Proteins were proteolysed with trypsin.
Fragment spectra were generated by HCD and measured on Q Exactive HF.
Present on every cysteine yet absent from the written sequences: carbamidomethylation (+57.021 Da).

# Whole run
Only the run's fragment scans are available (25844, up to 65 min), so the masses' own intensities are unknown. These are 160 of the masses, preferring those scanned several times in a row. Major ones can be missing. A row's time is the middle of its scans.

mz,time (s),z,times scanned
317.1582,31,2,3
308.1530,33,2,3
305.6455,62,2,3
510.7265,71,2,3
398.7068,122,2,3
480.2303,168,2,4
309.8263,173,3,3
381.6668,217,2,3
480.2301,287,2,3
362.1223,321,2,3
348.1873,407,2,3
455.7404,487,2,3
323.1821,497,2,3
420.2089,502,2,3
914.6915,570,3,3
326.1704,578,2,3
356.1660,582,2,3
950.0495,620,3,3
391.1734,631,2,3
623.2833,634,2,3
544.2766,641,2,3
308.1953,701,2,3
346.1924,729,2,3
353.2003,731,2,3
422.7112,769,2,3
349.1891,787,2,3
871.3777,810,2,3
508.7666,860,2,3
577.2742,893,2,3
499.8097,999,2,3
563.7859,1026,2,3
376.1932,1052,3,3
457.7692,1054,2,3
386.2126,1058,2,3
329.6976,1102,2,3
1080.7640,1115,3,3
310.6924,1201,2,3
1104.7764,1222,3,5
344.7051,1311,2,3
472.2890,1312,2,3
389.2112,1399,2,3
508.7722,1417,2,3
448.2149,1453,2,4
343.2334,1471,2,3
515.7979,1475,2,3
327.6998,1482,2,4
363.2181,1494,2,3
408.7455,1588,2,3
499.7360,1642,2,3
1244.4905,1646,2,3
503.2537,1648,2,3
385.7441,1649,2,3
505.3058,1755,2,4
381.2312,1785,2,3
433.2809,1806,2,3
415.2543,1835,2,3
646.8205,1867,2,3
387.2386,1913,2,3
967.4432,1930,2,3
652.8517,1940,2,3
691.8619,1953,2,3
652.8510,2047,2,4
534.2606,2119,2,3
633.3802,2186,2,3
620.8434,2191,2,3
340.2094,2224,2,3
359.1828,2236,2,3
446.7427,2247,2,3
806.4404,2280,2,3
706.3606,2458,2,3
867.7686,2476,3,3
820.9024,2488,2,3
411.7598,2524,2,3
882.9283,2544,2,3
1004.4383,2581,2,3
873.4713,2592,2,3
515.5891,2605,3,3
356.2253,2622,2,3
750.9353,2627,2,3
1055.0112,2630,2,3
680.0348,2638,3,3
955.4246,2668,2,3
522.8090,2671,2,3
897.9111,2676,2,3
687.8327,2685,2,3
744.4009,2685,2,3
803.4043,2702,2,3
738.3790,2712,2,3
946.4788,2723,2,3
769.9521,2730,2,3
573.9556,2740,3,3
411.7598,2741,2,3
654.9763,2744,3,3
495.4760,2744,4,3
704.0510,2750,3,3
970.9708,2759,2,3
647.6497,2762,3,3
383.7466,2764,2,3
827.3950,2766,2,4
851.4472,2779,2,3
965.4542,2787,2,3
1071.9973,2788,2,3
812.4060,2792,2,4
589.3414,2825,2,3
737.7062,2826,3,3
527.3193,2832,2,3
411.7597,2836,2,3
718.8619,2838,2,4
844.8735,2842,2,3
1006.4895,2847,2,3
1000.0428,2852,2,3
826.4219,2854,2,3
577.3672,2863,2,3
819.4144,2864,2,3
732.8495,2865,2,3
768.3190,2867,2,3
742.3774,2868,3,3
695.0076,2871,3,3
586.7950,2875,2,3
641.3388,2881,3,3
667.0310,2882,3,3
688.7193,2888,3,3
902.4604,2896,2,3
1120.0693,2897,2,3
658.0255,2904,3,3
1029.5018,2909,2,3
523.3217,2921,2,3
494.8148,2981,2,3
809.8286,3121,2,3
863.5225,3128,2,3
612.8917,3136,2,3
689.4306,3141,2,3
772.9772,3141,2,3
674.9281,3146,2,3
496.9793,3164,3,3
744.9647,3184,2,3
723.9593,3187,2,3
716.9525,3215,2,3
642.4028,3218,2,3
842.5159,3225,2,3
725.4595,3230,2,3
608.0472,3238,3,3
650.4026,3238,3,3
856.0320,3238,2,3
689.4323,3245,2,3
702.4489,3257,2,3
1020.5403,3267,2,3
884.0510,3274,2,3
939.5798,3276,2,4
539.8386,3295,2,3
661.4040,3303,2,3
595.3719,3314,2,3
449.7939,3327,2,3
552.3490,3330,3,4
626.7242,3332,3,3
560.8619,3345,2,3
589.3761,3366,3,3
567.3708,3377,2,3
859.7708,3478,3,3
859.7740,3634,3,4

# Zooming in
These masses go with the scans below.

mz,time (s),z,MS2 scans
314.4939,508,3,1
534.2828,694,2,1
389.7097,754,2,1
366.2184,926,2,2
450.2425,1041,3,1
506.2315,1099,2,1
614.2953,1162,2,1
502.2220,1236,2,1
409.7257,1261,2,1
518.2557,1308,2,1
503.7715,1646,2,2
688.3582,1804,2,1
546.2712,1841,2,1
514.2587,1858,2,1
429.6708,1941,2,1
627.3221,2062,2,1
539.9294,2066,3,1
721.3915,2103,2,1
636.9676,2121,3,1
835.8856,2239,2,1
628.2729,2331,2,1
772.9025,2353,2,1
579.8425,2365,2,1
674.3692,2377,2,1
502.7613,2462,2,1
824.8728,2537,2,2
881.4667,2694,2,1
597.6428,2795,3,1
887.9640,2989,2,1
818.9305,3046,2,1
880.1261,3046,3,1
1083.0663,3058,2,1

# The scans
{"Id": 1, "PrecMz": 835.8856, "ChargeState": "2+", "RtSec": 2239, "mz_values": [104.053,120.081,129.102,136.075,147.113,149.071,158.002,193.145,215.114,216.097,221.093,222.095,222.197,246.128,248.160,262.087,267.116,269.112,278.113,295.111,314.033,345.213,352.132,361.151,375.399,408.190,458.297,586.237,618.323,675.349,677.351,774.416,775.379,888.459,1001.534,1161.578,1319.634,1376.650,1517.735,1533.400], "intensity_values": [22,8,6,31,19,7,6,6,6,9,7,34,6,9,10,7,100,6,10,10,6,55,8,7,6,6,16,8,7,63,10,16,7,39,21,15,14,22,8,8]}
Assigned peaks: 147.113 y1 | 248.160 y2 | 345.213 y3 | 458.297 y4 | 618.323 y5 | 675.349 y6 | 774.416 y7 | 888.459 y8 | 1001.534 y9 | 1161.578 y10 | 1319.634 y12 | 1376.650 y13 | 295.111 b2 | 352.132 b3 | 129.102 y1-18 | 267.116 a2 | 216.097 GGT internal | 221.093 YG internal | 262.087 TC internal | 278.113 YGG internal | 104.053 immonium M | 136.075 immonium Y
Interpretation: MYGGTCINVGCLPTK
ID confidence: 99%

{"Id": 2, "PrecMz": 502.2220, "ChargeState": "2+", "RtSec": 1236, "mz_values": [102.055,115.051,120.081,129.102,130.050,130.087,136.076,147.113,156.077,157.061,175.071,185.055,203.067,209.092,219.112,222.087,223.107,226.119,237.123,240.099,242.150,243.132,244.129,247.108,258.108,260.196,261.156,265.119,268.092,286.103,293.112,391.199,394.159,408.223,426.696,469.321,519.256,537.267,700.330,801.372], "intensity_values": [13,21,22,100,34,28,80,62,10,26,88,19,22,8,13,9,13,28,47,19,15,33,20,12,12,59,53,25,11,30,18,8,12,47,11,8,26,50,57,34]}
Assigned peaks: 147.113 y1 | 261.156 y2 | 408.223 y3 | 537.267 y4 | 700.330 y5 | 801.372 y6 | 203.067 b2 | 129.102 y1-18 | 130.087 y1-17 | 244.129 y2-17 | 391.199 y3-17 | 519.256 y4-18 | 185.055 b2-18 | 286.103 b3-18 | 175.071 a2 | 237.123 TY-28 internal | 247.108 TY-18 internal | 265.119 TY internal | 293.112 YE internal | 394.159 TYE internal | 102.055 immonium E | 120.081 immonium F | 136.076 immonium Y
Interpretation: DSTYEFNK
ID confidence: 99%

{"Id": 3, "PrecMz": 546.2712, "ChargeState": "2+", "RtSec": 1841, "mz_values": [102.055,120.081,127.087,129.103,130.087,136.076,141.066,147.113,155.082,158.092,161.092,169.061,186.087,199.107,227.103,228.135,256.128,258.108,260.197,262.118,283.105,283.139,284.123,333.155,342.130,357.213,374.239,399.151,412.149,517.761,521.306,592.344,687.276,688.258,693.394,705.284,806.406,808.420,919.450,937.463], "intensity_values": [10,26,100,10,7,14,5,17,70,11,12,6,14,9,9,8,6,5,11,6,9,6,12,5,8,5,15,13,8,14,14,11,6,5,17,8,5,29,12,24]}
Assigned peaks: 147.113 y1 | 260.197 y2 | 374.239 y3 | 521.306 y4 | 592.344 y5 | 693.394 y6 | 808.420 y7 | 937.463 y8 | 517.761 y9^2 | 155.082 b2 | 284.123 b3 | 399.151 b4 | 129.103 y1-18 | 130.087 y1-17 | 357.213 y3-17 | 919.450 y8-18 | 127.087 a2 | 256.128 a3 | 199.107 PE-28 internal | 227.103 PE internal | 228.135 NL internal | 262.118 FN internal | 333.155 AFN internal | 342.130 PED internal | 102.055 immonium E | 120.081 immonium F
Interpretation: GPEDTAFNLK
ID confidence: 99%

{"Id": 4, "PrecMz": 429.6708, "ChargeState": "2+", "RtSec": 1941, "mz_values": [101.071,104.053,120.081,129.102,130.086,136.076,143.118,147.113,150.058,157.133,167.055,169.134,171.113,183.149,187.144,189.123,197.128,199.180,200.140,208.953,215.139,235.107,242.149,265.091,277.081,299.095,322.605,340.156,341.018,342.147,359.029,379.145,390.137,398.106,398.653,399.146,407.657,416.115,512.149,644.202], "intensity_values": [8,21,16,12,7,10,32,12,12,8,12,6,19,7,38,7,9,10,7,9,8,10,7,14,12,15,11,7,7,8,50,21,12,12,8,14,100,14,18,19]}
Assigned peaks: none
Interpretation: none found

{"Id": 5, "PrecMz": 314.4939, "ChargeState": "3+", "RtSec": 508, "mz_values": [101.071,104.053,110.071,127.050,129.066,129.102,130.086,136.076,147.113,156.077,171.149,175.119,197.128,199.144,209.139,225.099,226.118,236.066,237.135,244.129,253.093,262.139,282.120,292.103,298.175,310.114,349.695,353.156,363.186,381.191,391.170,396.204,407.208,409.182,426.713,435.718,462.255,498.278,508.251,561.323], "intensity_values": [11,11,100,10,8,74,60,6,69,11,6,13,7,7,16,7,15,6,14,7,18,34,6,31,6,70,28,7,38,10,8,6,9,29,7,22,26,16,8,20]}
Assigned peaks: 147.113 y1 | 262.139 y2 | 363.186 y3 | 462.255 y4 | 561.323 y5 | 349.695 y6^2 | 407.208 y7^2 | 435.718 y8^2 | 129.066 b2 | 129.102 y1-18 | 130.086 y1-17 | 244.129 y2-18 | 426.713 y8-18^2 | 101.071 a2 | 171.149 VV-28 internal | 199.144 VV internal | 209.139 HV-28 internal | 225.099 DH-28 internal | 237.135 HV internal | 253.093 DH internal | 310.114 GDH internal | 409.182 GDHV internal | 110.071 immonium H
Interpretation: AGDHVVTDK
ID confidence: 99%

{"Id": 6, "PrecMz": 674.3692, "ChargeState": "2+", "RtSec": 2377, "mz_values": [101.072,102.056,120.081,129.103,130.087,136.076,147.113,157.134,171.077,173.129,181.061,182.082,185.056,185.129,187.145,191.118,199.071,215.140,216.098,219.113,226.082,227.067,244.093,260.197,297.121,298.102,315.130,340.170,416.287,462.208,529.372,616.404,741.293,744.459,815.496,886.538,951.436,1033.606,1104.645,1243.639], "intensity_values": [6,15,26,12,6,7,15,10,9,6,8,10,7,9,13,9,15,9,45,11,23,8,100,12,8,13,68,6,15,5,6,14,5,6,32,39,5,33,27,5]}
Assigned peaks: 147.113 y1 | 260.197 y2 | 416.287 y4 | 529.372 y5 | 616.404 y6 | 744.459 y7 | 815.496 y8 | 886.538 y9 | 1033.606 y10 | 1104.645 y11 | 244.093 b2 | 315.130 b3 | 129.103 y1-18 | 130.087 y1-17 | 226.082 b2-18 | 227.067 b2-17 | 297.121 b3-18 | 298.102 b3-17 | 216.098 a2 | 191.118 AF-28 internal | 219.113 AF internal | 101.072 immonium Q | 102.056 immonium E | 120.081 immonium F
Interpretation: NEAFAAQSLGVIK
ID confidence: 99%

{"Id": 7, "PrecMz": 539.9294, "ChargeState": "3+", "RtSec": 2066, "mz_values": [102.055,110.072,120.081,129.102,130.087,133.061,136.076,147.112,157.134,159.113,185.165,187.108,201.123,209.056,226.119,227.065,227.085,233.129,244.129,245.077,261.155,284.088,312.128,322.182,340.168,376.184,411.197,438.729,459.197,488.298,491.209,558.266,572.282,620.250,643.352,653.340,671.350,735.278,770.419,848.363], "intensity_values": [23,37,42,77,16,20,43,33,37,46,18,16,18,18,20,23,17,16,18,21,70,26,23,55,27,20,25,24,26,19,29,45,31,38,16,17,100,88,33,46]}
Assigned peaks: 147.112 y1 | 261.155 y2 | 376.184 y3 | 491.209 y4 | 620.250 y5 | 735.278 y6 | 848.363 y7 | 187.108 b2 | 411.197 b4 | 558.266 b5 | 671.350 b6 | 770.419 b7 | 129.102 y1-18 | 130.087 y1-17 | 244.129 y2-17 | 653.340 b6-18 | 159.113 a2 | 643.352 a6 | 227.065 DE-18 internal | 245.077 DE internal | 312.128 SSH internal | 459.197 SSHF internal | 102.055 immonium E | 110.072 immonium H | 120.081 immonium F
Interpretation: VSSHFLVLDEDDNK
ID confidence: 99%

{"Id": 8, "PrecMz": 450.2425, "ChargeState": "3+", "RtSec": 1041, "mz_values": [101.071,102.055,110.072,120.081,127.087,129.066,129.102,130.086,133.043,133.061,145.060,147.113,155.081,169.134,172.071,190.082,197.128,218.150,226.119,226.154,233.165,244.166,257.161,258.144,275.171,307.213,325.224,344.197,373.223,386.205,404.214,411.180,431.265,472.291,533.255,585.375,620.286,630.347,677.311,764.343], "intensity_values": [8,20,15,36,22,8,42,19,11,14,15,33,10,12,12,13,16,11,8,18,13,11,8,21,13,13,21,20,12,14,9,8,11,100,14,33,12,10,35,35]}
Assigned peaks: 147.113 y1 | 275.171 y2 | 404.214 y3 | 533.255 y4 | 620.286 y5 | 677.311 y6 | 764.343 y7 | 226.154 b2 | 325.224 b3 | 472.291 b4 | 585.375 b5 | 129.102 y1-18 | 130.086 y1-17 | 257.161 y2-18 | 258.144 y2-17 | 386.205 y3-18 | 307.213 b3-18 | 145.060 SG internal | 169.134 PV-28 internal | 197.128 PV internal | 344.197 PVF internal | 101.071 immonium Q | 102.055 immonium E | 120.081 immonium F
Interpretation: KPVFISGSEEQK
ID confidence: 99%

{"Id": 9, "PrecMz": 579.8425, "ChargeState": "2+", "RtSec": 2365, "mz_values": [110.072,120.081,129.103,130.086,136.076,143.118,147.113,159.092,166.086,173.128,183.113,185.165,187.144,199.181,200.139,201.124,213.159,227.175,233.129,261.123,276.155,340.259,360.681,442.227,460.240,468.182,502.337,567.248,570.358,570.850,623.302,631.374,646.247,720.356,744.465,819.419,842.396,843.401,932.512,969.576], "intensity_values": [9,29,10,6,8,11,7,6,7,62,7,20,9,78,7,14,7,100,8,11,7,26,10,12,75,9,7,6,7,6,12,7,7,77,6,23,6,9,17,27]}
Assigned peaks: 147.113 y1 | 276.155 y2 | 460.240 y4 | 623.302 y5 | 720.356 y6 | 360.681 y6^2 | 819.419 y7 | 932.512 y8 | 227.175 b2 | 340.259 b3 | 129.103 y1-18 | 130.086 y1-17 | 442.227 y4-18 | 199.181 a2 | 185.165 IV-28 internal | 213.159 IV internal | 233.129 PY-28 internal | 261.123 PY internal | 136.076 immonium Y
Interpretation: ILIVPYPSEK
ID confidence: 99%

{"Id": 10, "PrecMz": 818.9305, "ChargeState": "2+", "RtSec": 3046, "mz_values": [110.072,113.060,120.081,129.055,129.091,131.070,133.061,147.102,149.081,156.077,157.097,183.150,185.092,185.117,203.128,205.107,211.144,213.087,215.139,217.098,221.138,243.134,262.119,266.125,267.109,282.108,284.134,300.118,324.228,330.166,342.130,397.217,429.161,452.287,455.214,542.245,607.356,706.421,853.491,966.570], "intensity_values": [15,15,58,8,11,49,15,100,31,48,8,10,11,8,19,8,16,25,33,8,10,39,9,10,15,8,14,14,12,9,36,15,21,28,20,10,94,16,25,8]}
Assigned peaks: 156.077 y1 | 284.134 y2 | 397.217 y3 | 607.356 y5 | 706.421 y6 | 853.491 y7 | 966.570 y8 | 243.134 b2 | 330.166 b3 | 542.245 b5 | 266.125 y2-18 | 267.109 y2-17 | 215.139 a2 | 157.097 SP-28 internal | 183.150 PL-28 internal | 185.092 SP internal | 211.144 PL internal | 213.087 PD internal | 282.108 SPD-18 internal | 300.118 SPD internal | 324.228 PLL internal | 342.130 PDE internal | 429.161 ESPD internal | 452.287 PLLQ internal | 455.214 PDEI internal | 110.072 immonium H | 120.081 immonium F
Interpretation: LESPDEIFVPLLQH
ID confidence: 99%

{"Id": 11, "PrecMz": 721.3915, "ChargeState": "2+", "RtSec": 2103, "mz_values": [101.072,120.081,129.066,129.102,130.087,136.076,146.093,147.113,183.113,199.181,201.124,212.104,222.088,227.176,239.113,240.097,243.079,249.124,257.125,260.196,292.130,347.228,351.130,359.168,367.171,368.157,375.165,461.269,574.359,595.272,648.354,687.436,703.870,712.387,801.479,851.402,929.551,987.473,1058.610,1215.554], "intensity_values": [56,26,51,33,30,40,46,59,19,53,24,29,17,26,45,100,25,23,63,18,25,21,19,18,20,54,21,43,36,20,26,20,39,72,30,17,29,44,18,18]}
Assigned peaks: 147.113 y1 | 260.196 y2 | 347.228 y3 | 461.269 y4 | 574.359 y5 | 687.436 y6 | 801.479 y7 | 929.551 y8 | 257.125 b2 | 129.102 y1-18 | 130.087 y1-17 | 648.354 y11-18^2 | 239.113 b2-18 | 240.097 b2-17 | 367.171 b3-18 | 368.157 b3-17 | 851.402 b7-17 | 101.072 a1 | 712.387 precursor-18^2 | 183.113 SL-18 internal | 199.181 LL-28 internal | 201.124 SL internal | 227.176 LL internal
Interpretation: QQQQQNLLNSLK
ID confidence: 99%

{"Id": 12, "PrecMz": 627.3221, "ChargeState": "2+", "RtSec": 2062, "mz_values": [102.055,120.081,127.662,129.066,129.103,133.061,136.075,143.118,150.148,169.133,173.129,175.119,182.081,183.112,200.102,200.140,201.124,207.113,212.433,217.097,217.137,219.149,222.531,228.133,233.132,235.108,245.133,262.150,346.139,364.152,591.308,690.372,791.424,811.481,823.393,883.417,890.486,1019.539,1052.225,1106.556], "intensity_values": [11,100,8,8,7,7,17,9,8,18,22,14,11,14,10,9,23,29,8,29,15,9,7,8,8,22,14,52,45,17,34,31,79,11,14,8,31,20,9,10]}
Assigned peaks: 175.119 y1 | 262.150 y2 | 591.308 y5 | 690.372 y6 | 791.424 y7 | 890.486 y8 | 1019.539 y9 | 1106.556 y10 | 235.108 b2 | 364.152 b3 | 217.097 b2-18 | 346.139 b3-18 | 207.113 a2 | 173.129 VT-28 internal | 183.112 VT-18 internal | 201.124 VT internal | 102.055 immonium E | 120.081 immonium F
Interpretation: FSEVTVTLDSR
ID confidence: 99%

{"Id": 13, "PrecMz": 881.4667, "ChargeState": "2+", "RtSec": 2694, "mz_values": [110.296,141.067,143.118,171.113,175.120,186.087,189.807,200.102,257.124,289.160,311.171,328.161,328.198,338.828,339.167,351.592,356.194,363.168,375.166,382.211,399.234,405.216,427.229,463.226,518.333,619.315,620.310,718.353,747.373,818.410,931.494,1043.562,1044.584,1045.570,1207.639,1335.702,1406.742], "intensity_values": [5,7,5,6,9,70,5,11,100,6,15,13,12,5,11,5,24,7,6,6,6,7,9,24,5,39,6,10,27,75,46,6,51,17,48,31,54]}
Assigned peaks: 175.120 y1 | 289.160 y2 | 463.226 y4 | 619.315 y6 | 747.373 y7 | 818.410 y8 | 931.494 y9 | 1044.584 y10 | 1207.639 y11 | 1335.702 y12 | 1406.742 y13 | 186.087 b2 | 257.124 b3 | 356.194 b4 | 427.229 b5 | 718.353 b7 | 339.167 b4-17 | 328.198 a4 | 399.234 a5 | 143.118 AV-28 internal | 171.113 AV internal | 200.102 AQ internal | 363.168 AQY internal | 405.216 QYL internal
Interpretation: ANAVAQYLIAQGVSSNR
ID confidence: 99%

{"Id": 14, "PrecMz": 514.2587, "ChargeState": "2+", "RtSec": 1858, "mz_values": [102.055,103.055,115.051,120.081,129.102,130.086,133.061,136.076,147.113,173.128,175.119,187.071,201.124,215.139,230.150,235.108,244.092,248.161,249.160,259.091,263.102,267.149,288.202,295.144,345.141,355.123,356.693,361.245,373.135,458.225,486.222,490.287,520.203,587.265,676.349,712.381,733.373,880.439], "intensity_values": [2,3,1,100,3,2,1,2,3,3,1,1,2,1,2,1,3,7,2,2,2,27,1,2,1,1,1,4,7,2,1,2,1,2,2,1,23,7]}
Assigned peaks: 147.113 y1 | 248.161 y2 | 361.245 y3 | 490.287 y4 | 676.349 y6 | 733.373 y7 | 880.439 y8 | 295.144 b2 | 129.102 y1-18 | 130.086 y1-17 | 230.150 y2-18 | 267.149 a2 | 115.051 GG internal | 187.071 GE internal | 215.139 IT internal | 244.092 GGE internal | 259.091 EE internal | 373.135 GGEE internal | 102.055 immonium E | 120.081 immonium F
Interpretation: FFGGEEITK
ID confidence: 99%

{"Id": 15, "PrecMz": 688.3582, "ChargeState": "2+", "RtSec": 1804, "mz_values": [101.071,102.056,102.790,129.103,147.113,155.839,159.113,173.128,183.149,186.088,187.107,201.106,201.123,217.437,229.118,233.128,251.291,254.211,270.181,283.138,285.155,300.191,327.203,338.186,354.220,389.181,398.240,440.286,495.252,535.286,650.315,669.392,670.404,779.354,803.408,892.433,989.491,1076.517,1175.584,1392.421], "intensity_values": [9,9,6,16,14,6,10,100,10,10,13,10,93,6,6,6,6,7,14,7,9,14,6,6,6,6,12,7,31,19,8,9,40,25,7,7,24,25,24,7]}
Assigned peaks: 147.113 y1 | 535.286 y5 | 650.315 y6 | 779.354 y7 | 892.433 y8 | 989.491 y9 | 495.252 y9^2 | 1076.517 y10 | 1175.584 y11 | 201.123 b2 | 300.191 b3 | 129.103 y1-18 | 173.128 a2 | 159.113 VS-28 internal | 187.107 VS internal | 389.181 GPAY internal | 102.056 immonium E
Interpretation: TVVSPIEDGPAYK
ID confidence: 99%

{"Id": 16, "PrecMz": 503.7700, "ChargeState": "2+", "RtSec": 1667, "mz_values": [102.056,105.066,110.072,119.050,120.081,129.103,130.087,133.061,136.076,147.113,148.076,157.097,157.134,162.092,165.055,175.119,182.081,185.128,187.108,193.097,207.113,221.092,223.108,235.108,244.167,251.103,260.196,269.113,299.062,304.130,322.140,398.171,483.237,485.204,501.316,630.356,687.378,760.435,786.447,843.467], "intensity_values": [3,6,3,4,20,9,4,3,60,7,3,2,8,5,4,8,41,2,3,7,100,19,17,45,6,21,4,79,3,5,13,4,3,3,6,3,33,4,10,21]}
Assigned peaks: 175.119 y1 | 501.316 y4 | 630.356 y5 | 687.378 y6 | 786.447 y7 | 843.467 y8 | 221.092 b2 | 193.097 a2 | 102.056 immonium E | 136.076 immonium Y
Interpretation: YGVGENLVR
ID confidence: 99%

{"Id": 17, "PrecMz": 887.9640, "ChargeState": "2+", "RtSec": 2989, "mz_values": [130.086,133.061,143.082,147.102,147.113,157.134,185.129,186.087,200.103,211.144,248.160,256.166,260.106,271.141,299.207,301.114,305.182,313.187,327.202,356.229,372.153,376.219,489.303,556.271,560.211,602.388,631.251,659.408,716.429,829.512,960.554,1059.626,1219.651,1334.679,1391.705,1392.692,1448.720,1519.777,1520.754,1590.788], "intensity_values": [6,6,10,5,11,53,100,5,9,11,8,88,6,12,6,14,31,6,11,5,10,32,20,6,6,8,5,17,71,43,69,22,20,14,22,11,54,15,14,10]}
Assigned peaks: 147.113 y1 | 248.160 y2 | 305.182 y3 | 376.219 y4 | 489.303 y5 | 602.388 y6 | 659.408 y7 | 716.429 y8 | 829.512 y9 | 960.554 y10 | 1059.626 y11 | 1219.651 y12 | 1334.679 y13 | 1391.705 y14 | 1448.720 y15 | 1590.788 y17 | 185.129 b2 | 256.166 b3 | 327.202 b4 | 556.271 b7 | 130.086 y1-17 | 157.134 a2 | 299.207 a4 | 143.082 AA internal | 186.087 AGG internal | 200.103 AAG internal | 260.106 CV internal | 301.114 AGGD internal | 313.187 LAAG internal
Interpretation: ALAAGGDCVMLGGLLAGTK
ID confidence: 99%

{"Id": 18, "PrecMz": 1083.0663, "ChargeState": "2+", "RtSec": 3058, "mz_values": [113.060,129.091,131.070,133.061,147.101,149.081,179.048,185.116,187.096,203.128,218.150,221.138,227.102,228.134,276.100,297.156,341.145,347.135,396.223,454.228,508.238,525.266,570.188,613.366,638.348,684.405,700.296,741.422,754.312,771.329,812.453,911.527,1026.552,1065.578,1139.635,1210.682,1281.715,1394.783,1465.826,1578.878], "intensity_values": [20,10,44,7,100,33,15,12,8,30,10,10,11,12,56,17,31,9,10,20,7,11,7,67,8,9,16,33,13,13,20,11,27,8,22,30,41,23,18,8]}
Assigned peaks: 218.150 y2 | 613.366 y6 | 684.405 y7 | 741.422 y8 | 812.453 y9 | 911.527 y10 | 1026.552 y11 | 1139.635 y12 | 1210.682 y13 | 1281.715 y14 | 1394.783 y15 | 1465.826 y16 | 700.296 b6 | 771.329 b7 | 570.188 b5-17 | 754.312 b7-17 | 227.102 PE internal | 228.134 NL internal | 297.156 PAQ internal | 341.145 PEN internal | 396.223 PAQV internal | 454.228 PENL internal | 525.266 PENLA internal | 638.348 PENLAL internal
Interpretation: DMPENLALAALDVAGAPAQVAK
ID confidence: 99%

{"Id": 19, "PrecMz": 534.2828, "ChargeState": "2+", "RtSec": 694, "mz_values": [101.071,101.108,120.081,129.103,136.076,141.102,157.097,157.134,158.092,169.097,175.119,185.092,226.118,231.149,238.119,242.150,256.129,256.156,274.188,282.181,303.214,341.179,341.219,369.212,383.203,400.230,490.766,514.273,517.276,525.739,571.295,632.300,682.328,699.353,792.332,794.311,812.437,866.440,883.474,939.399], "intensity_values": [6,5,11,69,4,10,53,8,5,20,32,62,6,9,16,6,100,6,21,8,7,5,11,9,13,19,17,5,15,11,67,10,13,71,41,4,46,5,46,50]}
Assigned peaks: 175.119 y1 | 400.230 y3 | 514.273 y4 | 571.295 y5 | 699.353 y6 | 812.437 y7 | 883.474 y8 | 490.766 y9^2 | 185.092 b2 | 256.129 b3 | 369.212 b4 | 158.092 y1-17 | 383.203 y3-17 | 682.328 y6-17 | 866.440 y8-17 | 238.119 b3-18 | 157.097 a2 | 341.219 a4 | 141.102 PA-28 internal | 169.097 PA internal | 226.118 PQ internal | 242.150 LQ internal | 282.181 PAL internal | 101.071 immonium Q
Interpretation: SPALQGNPQR
ID confidence: 99%
Probable co-eluting peptide: KFCDNEVR, 2+, precursor 534.25. Ions: 274.188 y2 | 517.276 y4 | 632.300 y5 | 792.332 y6 | 794.311 b6 | 939.399 y7

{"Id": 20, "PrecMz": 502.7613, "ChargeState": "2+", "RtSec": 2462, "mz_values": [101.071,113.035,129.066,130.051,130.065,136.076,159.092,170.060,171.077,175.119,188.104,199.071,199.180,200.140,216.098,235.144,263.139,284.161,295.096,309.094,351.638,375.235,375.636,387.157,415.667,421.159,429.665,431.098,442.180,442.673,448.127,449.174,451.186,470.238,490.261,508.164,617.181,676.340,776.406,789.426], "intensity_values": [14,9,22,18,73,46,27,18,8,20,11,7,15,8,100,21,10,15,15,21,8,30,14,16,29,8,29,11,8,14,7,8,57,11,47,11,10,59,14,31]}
Assigned peaks: 175.119 y1 | 375.235 y3 | 490.261 y4 | 676.340 y5 | 789.426 y6 | 216.098 b2 | 199.071 b2-17 | 188.104 a2 | 159.092 immonium W
Interpretation: TNIWDLSR
ID confidence: 99%

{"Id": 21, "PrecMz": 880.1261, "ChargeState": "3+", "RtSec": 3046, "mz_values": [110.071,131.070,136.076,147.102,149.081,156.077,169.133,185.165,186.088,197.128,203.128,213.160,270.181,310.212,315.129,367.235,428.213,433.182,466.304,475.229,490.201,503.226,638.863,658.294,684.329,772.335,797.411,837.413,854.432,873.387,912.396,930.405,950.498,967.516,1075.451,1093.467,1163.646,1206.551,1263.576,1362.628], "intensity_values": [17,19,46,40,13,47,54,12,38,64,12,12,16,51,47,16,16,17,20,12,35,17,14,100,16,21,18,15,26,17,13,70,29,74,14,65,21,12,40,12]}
Assigned peaks: 156.077 y1 | 433.182 y4 | 490.201 y5 | 658.294 y7 | 772.335 y8 | 873.387 y9 | 930.405 y10 | 1093.467 y11 | 1206.551 y12 | 1263.576 y13 | 1362.628 y14 | 186.088 b2 | 315.129 b3 | 428.213 b4 | 684.329 b6 | 797.411 b7 | 854.432 b8 | 967.516 b9 | 1163.646 b11 | 912.396 y10-18 | 1075.451 y11-18 | 837.413 b8-17 | 950.498 b9-17 | 169.133 PV-28 internal | 185.165 VI-28 internal | 197.128 PV internal | 213.160 VI internal | 270.181 IVG internal | 310.212 IPV internal | 367.235 GIPV internal | 466.304 PVIVG internal | 503.226 PAGGGY internal | 110.071 immonium H | 136.076 immonium Y
Interpretation: NAELQQLGIPVIVGIYGTNPAGGGYH
ID confidence: 99%

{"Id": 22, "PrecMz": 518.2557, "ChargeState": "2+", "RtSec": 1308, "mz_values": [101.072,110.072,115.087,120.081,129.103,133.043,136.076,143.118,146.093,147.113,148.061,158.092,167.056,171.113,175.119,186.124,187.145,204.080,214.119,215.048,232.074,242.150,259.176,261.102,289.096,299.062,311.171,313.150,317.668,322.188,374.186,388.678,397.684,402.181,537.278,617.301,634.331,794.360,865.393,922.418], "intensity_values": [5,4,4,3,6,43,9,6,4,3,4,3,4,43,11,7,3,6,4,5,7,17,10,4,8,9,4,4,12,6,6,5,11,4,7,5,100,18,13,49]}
Assigned peaks: 175.119 y1 | 322.188 y2 | 537.278 y4 | 634.331 y5 | 317.668 y5^2 | 794.360 y6 | 397.684 y6^2 | 865.393 y7 | 922.418 y8 | 171.113 b2 | 242.150 b3 | 402.181 b4 | 158.092 y1-17 | 617.301 y5-17 | 388.678 y6-18^2 | 143.118 a2 | 374.186 a4 | 204.080 AC-28 internal | 232.074 AC internal | 289.096 GAC internal | 313.150 PSQ internal | 101.072 immonium Q | 120.081 immonium F | 133.043 immonium C(cam)
Interpretation: IGACPSQFR
ID confidence: 99%

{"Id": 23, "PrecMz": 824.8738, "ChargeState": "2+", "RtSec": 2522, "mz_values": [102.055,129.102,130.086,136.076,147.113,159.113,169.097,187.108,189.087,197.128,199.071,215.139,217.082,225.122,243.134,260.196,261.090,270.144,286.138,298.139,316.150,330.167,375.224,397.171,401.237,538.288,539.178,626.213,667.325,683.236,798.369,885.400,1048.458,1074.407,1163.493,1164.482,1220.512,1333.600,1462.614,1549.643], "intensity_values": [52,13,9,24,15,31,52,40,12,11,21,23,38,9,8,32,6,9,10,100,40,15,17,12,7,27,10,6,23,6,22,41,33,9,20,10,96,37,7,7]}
Assigned peaks: 147.113 y1 | 260.196 y2 | 375.224 y3 | 538.288 y4 | 667.325 y5 | 798.369 y6 | 885.400 y7 | 1048.458 y8 | 1163.493 y9 | 1220.512 y10 | 1333.600 y11 | 187.108 b2 | 316.150 b3 | 129.102 y1-18 | 130.086 y1-17 | 169.097 b2-18 | 298.139 b3-18 | 159.113 a2 | 189.087 SE-28 internal | 199.071 SE-18 internal | 215.139 EL-28 internal | 217.082 SE internal | 225.122 EL-18 internal | 243.134 EL internal | 261.090 ME internal | 286.138 LGD internal | 330.167 SEL internal | 539.178 MEYD internal | 102.055 immonium E | 136.076 immonium Y
Interpretation: VSELGDYSMEYDLK
ID confidence: 99%

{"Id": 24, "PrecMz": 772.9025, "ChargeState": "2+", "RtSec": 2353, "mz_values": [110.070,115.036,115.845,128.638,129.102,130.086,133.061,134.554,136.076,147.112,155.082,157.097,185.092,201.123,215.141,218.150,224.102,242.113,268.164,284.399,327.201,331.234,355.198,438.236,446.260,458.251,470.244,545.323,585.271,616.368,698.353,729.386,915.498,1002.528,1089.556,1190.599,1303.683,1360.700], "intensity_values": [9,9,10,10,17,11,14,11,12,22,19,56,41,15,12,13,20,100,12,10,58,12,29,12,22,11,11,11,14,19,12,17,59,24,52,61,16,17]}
Assigned peaks: 147.112 y1 | 1002.528 y10 | 1089.556 y11 | 1190.599 y12 | 1303.683 y13 | 1360.700 y14 | 729.386 y15^2 | 185.092 b2 | 242.113 b3 | 355.198 b4 | 129.102 y1-18 | 130.086 y1-17 | 224.102 b3-18 | 438.236 b5-18 | 157.097 a2 | 327.201 a4 | 155.082 PG internal | 201.123 LS internal | 215.141 LT internal | 268.164 PGL internal | 470.244 PAMAV internal | 585.271 PAMAVD internal
Interpretation: SPGLTSAPAMAVDLSK
ID confidence: 90%

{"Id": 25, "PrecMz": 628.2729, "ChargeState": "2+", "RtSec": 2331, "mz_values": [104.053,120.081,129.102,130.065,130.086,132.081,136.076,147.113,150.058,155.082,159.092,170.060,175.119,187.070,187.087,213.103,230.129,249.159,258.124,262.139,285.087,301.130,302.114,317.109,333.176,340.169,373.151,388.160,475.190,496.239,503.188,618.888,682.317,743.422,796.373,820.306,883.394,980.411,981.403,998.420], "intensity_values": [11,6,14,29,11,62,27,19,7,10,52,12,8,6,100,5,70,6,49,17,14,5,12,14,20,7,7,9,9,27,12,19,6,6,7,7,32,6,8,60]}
Assigned peaks: 147.113 y1 | 262.139 y2 | 333.176 y3 | 496.239 y4 | 682.317 y5 | 883.394 y7 | 998.420 y8 | 258.124 b2 | 373.151 b3 | 129.102 y1-18 | 130.086 y1-17 | 980.411 y8-18 | 981.403 y8-17 | 230.129 a2 | 187.070 AD internal | 301.130 NW internal | 302.114 WD internal | 317.109 DSN internal | 388.160 SNW internal | 503.188 WDSN internal | 136.076 immonium Y | 159.092 immonium W
Interpretation: AWDSNWYADK
ID confidence: 99%

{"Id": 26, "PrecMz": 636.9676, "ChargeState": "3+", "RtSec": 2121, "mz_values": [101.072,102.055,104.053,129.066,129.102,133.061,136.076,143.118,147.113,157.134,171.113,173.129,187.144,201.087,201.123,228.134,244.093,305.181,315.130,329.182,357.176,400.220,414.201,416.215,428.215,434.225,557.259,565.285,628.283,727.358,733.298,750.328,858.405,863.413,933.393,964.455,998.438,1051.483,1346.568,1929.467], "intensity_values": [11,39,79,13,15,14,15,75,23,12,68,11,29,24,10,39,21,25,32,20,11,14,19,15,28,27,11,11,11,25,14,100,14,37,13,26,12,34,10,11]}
Assigned peaks: 147.113 y1 | 305.181 y3 | 434.225 y4 | 750.328 y7 | 863.413 y8 | 964.455 y9 | 1051.483 y10 | 171.113 b2 | 228.134 b3 | 414.201 b5 | 727.358 b8 | 858.405 b9 | 129.102 y1-18 | 416.215 y4-18 | 733.298 y7-17 | 143.118 a2 | 101.072 AG-28 internal | 129.066 AG internal | 201.087 AE internal | 244.093 GAD internal | 315.130 AGAD internal | 329.182 TLN internal | 357.176 GADI internal | 102.055 immonium E | 104.053 immonium M
Interpretation: VAGADIAEMSTLNSDEGTK
ID confidence: 99%

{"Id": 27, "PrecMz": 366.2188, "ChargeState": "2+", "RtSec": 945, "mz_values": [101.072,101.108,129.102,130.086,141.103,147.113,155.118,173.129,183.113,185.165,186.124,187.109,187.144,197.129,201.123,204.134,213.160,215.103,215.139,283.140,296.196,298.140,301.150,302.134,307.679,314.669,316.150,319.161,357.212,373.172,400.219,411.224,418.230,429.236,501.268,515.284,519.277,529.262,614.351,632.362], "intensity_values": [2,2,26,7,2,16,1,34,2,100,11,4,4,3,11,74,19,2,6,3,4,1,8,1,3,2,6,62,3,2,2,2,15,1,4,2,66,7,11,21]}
Assigned peaks: 147.113 y1 | 204.134 y2 | 319.161 y3 | 418.230 y4 | 519.277 y5 | 632.362 y6 | 213.160 b2 | 129.102 y1-18 | 130.086 y1-17 | 186.124 y2-18 | 187.109 y2-17 | 301.150 y3-18 | 302.134 y3-17 | 400.219 y4-18 | 501.268 y5-18 | 614.351 y6-18 | 307.679 y6-18^2 | 296.196 b3-18 | 185.165 a2 | 357.212 precursor-18^2 | 173.129 TV-28 internal | 183.113 TV-18 internal | 187.144 LT-28 internal | 197.129 LT-18 internal | 201.123 TV internal | 215.103 VD internal | 215.139 LT internal | 298.140 TVD-18 internal | 316.150 TVD internal | 373.172 TVDG internal | 429.236 LTVD internal | 101.108 immonium K
Interpretation: VLTVDGK
ID confidence: 99%

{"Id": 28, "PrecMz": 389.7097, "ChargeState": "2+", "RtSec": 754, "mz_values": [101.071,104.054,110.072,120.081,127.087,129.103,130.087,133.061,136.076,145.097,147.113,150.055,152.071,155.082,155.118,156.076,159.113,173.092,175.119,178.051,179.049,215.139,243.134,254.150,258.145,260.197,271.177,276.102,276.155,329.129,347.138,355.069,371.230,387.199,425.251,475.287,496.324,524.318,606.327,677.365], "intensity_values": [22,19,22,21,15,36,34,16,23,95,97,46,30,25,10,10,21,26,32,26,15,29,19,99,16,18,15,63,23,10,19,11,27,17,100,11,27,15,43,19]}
Assigned peaks: 147.113 y1 | 260.197 y2 | 475.287 y4 | 606.327 y5 | 677.365 y6 | 173.092 b2 | 129.103 y1-18 | 130.087 y1-17 | 155.082 b2-18 | 145.097 a2 | 329.129 MNT-18 internal | 347.138 MNT internal | 104.054 immonium M
Interpretation: TAMNTIK
ID confidence: 99%

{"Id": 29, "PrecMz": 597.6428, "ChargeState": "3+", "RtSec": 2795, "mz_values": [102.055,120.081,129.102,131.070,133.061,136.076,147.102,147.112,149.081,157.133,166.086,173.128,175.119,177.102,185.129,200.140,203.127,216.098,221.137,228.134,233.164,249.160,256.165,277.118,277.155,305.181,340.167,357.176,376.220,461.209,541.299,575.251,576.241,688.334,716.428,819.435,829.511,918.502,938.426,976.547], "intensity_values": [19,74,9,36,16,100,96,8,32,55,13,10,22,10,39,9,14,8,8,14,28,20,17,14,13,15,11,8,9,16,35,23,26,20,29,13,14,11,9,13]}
Compared with scan 17, the neutral mass is about 15.99 Da heavier. The peaks in common include that scan's b2, b3, y1, y3, y4, y8 and y9. Moved by the same mass: that scan's y10 to 976.547.
Assigned peaks: 147.112 y1 | 305.181 y3 | 376.220 y4 | 716.428 y8 | 829.511 y9 | 976.547 y10 | 185.129 b2 | 256.165 b3 | 129.102 y1-18 | 157.133 a2 | 228.134 LGG internal
Interpretation: ALAAGGDCVM(+15.99)LGGLLAGTK
ID confidence: 90%

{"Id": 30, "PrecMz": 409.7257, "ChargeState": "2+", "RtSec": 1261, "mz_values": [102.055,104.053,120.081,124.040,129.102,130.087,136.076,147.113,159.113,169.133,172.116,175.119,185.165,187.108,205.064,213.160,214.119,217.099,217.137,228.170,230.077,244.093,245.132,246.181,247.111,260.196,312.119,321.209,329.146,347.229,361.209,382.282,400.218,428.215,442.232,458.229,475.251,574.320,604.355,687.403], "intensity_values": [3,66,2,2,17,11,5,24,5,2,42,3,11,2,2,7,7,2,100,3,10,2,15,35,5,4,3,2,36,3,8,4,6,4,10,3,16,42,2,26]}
Assigned peaks: 147.113 y1 | 246.181 y2 | 361.209 y3 | 475.251 y4 | 574.320 y5 | 687.403 y6 | 245.132 b2 | 129.102 y1-18 | 130.087 y1-17 | 228.170 y2-18 | 458.229 y4-17 | 217.137 a2 | 185.165 LV-28 internal | 213.160 LV internal | 214.119 VN internal | 230.077 ND internal | 329.146 VND internal | 428.215 VNDV internal | 442.232 LVND internal | 104.053 immonium M
Interpretation: MLVNDVK
ID confidence: 99%

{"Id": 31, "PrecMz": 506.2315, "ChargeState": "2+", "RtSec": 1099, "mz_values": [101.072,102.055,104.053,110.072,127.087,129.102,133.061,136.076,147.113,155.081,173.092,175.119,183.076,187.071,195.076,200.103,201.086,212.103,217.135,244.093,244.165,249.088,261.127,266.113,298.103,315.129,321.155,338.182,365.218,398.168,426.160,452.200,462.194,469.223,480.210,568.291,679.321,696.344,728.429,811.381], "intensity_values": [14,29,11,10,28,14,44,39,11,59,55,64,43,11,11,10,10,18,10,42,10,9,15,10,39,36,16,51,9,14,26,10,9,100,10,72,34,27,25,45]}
Assigned peaks: 175.119 y1 | 338.182 y2 | 469.223 y3 | 568.291 y4 | 696.344 y5 | 811.381 y6 | 201.086 b2 | 321.155 y2-17 | 452.200 y3-17 | 679.321 y5-17 | 183.076 b2-18 | 298.103 b3-18 | 426.160 b4-18 | 102.055 a1 | 173.092 a2 | 187.071 AD internal | 244.093 DQ internal | 315.129 ADQ internal | 101.072 immonium Q | 104.053 immonium M | 136.076 immonium Y
Interpretation: EADQVMYR
ID confidence: 99%

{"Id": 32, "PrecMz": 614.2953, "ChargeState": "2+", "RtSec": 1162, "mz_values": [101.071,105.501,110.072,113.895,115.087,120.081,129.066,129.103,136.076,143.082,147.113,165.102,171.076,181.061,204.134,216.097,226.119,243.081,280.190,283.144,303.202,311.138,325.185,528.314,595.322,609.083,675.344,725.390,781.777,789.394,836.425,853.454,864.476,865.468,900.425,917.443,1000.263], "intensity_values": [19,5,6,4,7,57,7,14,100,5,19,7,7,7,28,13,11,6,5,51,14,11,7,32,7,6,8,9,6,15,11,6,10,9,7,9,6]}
Assigned peaks: 147.113 y1 | 204.134 y2 | 303.202 y3 | 528.314 y5 | 675.344 y6 | 789.394 y7 | 917.443 y8 | 311.138 b2 | 129.103 y1-18 | 725.390 y7-64 | 853.454 y8-64 | 900.425 y8-17 | 283.144 a2 | 226.119 PQ internal | 325.185 PQV internal | 101.071 immonium Q | 120.081 immonium F | 136.076 immonium Y
Interpretation: YFQNM(+15.99)PQVGK
ID confidence: 99%

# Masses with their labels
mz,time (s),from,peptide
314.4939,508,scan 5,AGDHVVTDK
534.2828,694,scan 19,SPALQGNPQR
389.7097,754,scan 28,TAMNTIK
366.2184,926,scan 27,VLTVDGK
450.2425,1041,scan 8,KPVFISGSEEQK
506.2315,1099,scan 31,EADQVMYR
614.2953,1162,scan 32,YFQNM(+15.99)PQVGK
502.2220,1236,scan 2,DSTYEFNK
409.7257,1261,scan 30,MLVNDVK
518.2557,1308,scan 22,IGACPSQFR
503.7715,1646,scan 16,YGVGENLVR
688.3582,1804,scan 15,TVVSPIEDGPAYK
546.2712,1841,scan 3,GPEDTAFNLK
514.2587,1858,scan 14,FFGGEEITK
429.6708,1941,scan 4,no label
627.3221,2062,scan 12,FSEVTVTLDSR
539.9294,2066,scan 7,VSSHFLVLDEDDNK
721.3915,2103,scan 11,QQQQQNLLNSLK
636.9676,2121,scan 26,VAGADIAEMSTLNSDEGTK
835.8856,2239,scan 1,MYGGTCINVGCLPTK
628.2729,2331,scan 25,AWDSNWYADK
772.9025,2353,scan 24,SPGLTSAPAMAVDLSK
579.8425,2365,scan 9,ILIVPYPSEK
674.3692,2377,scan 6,NEAFAAQSLGVIK
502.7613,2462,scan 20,TNIWDLSR
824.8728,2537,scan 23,VSELGDYSMEYDLK
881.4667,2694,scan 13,ANAVAQYLIAQGVSSNR
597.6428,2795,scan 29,ALAAGGDCVM(+15.99)LGGLLAGTK
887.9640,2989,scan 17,ALAAGGDCVMLGGLLAGTK
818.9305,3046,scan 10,LESPDEIFVPLLQH
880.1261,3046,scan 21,NAELQQLGIPVIVGIYGTNPAGGGYH
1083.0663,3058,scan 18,DMPENLALAALDVAGAPAQVAK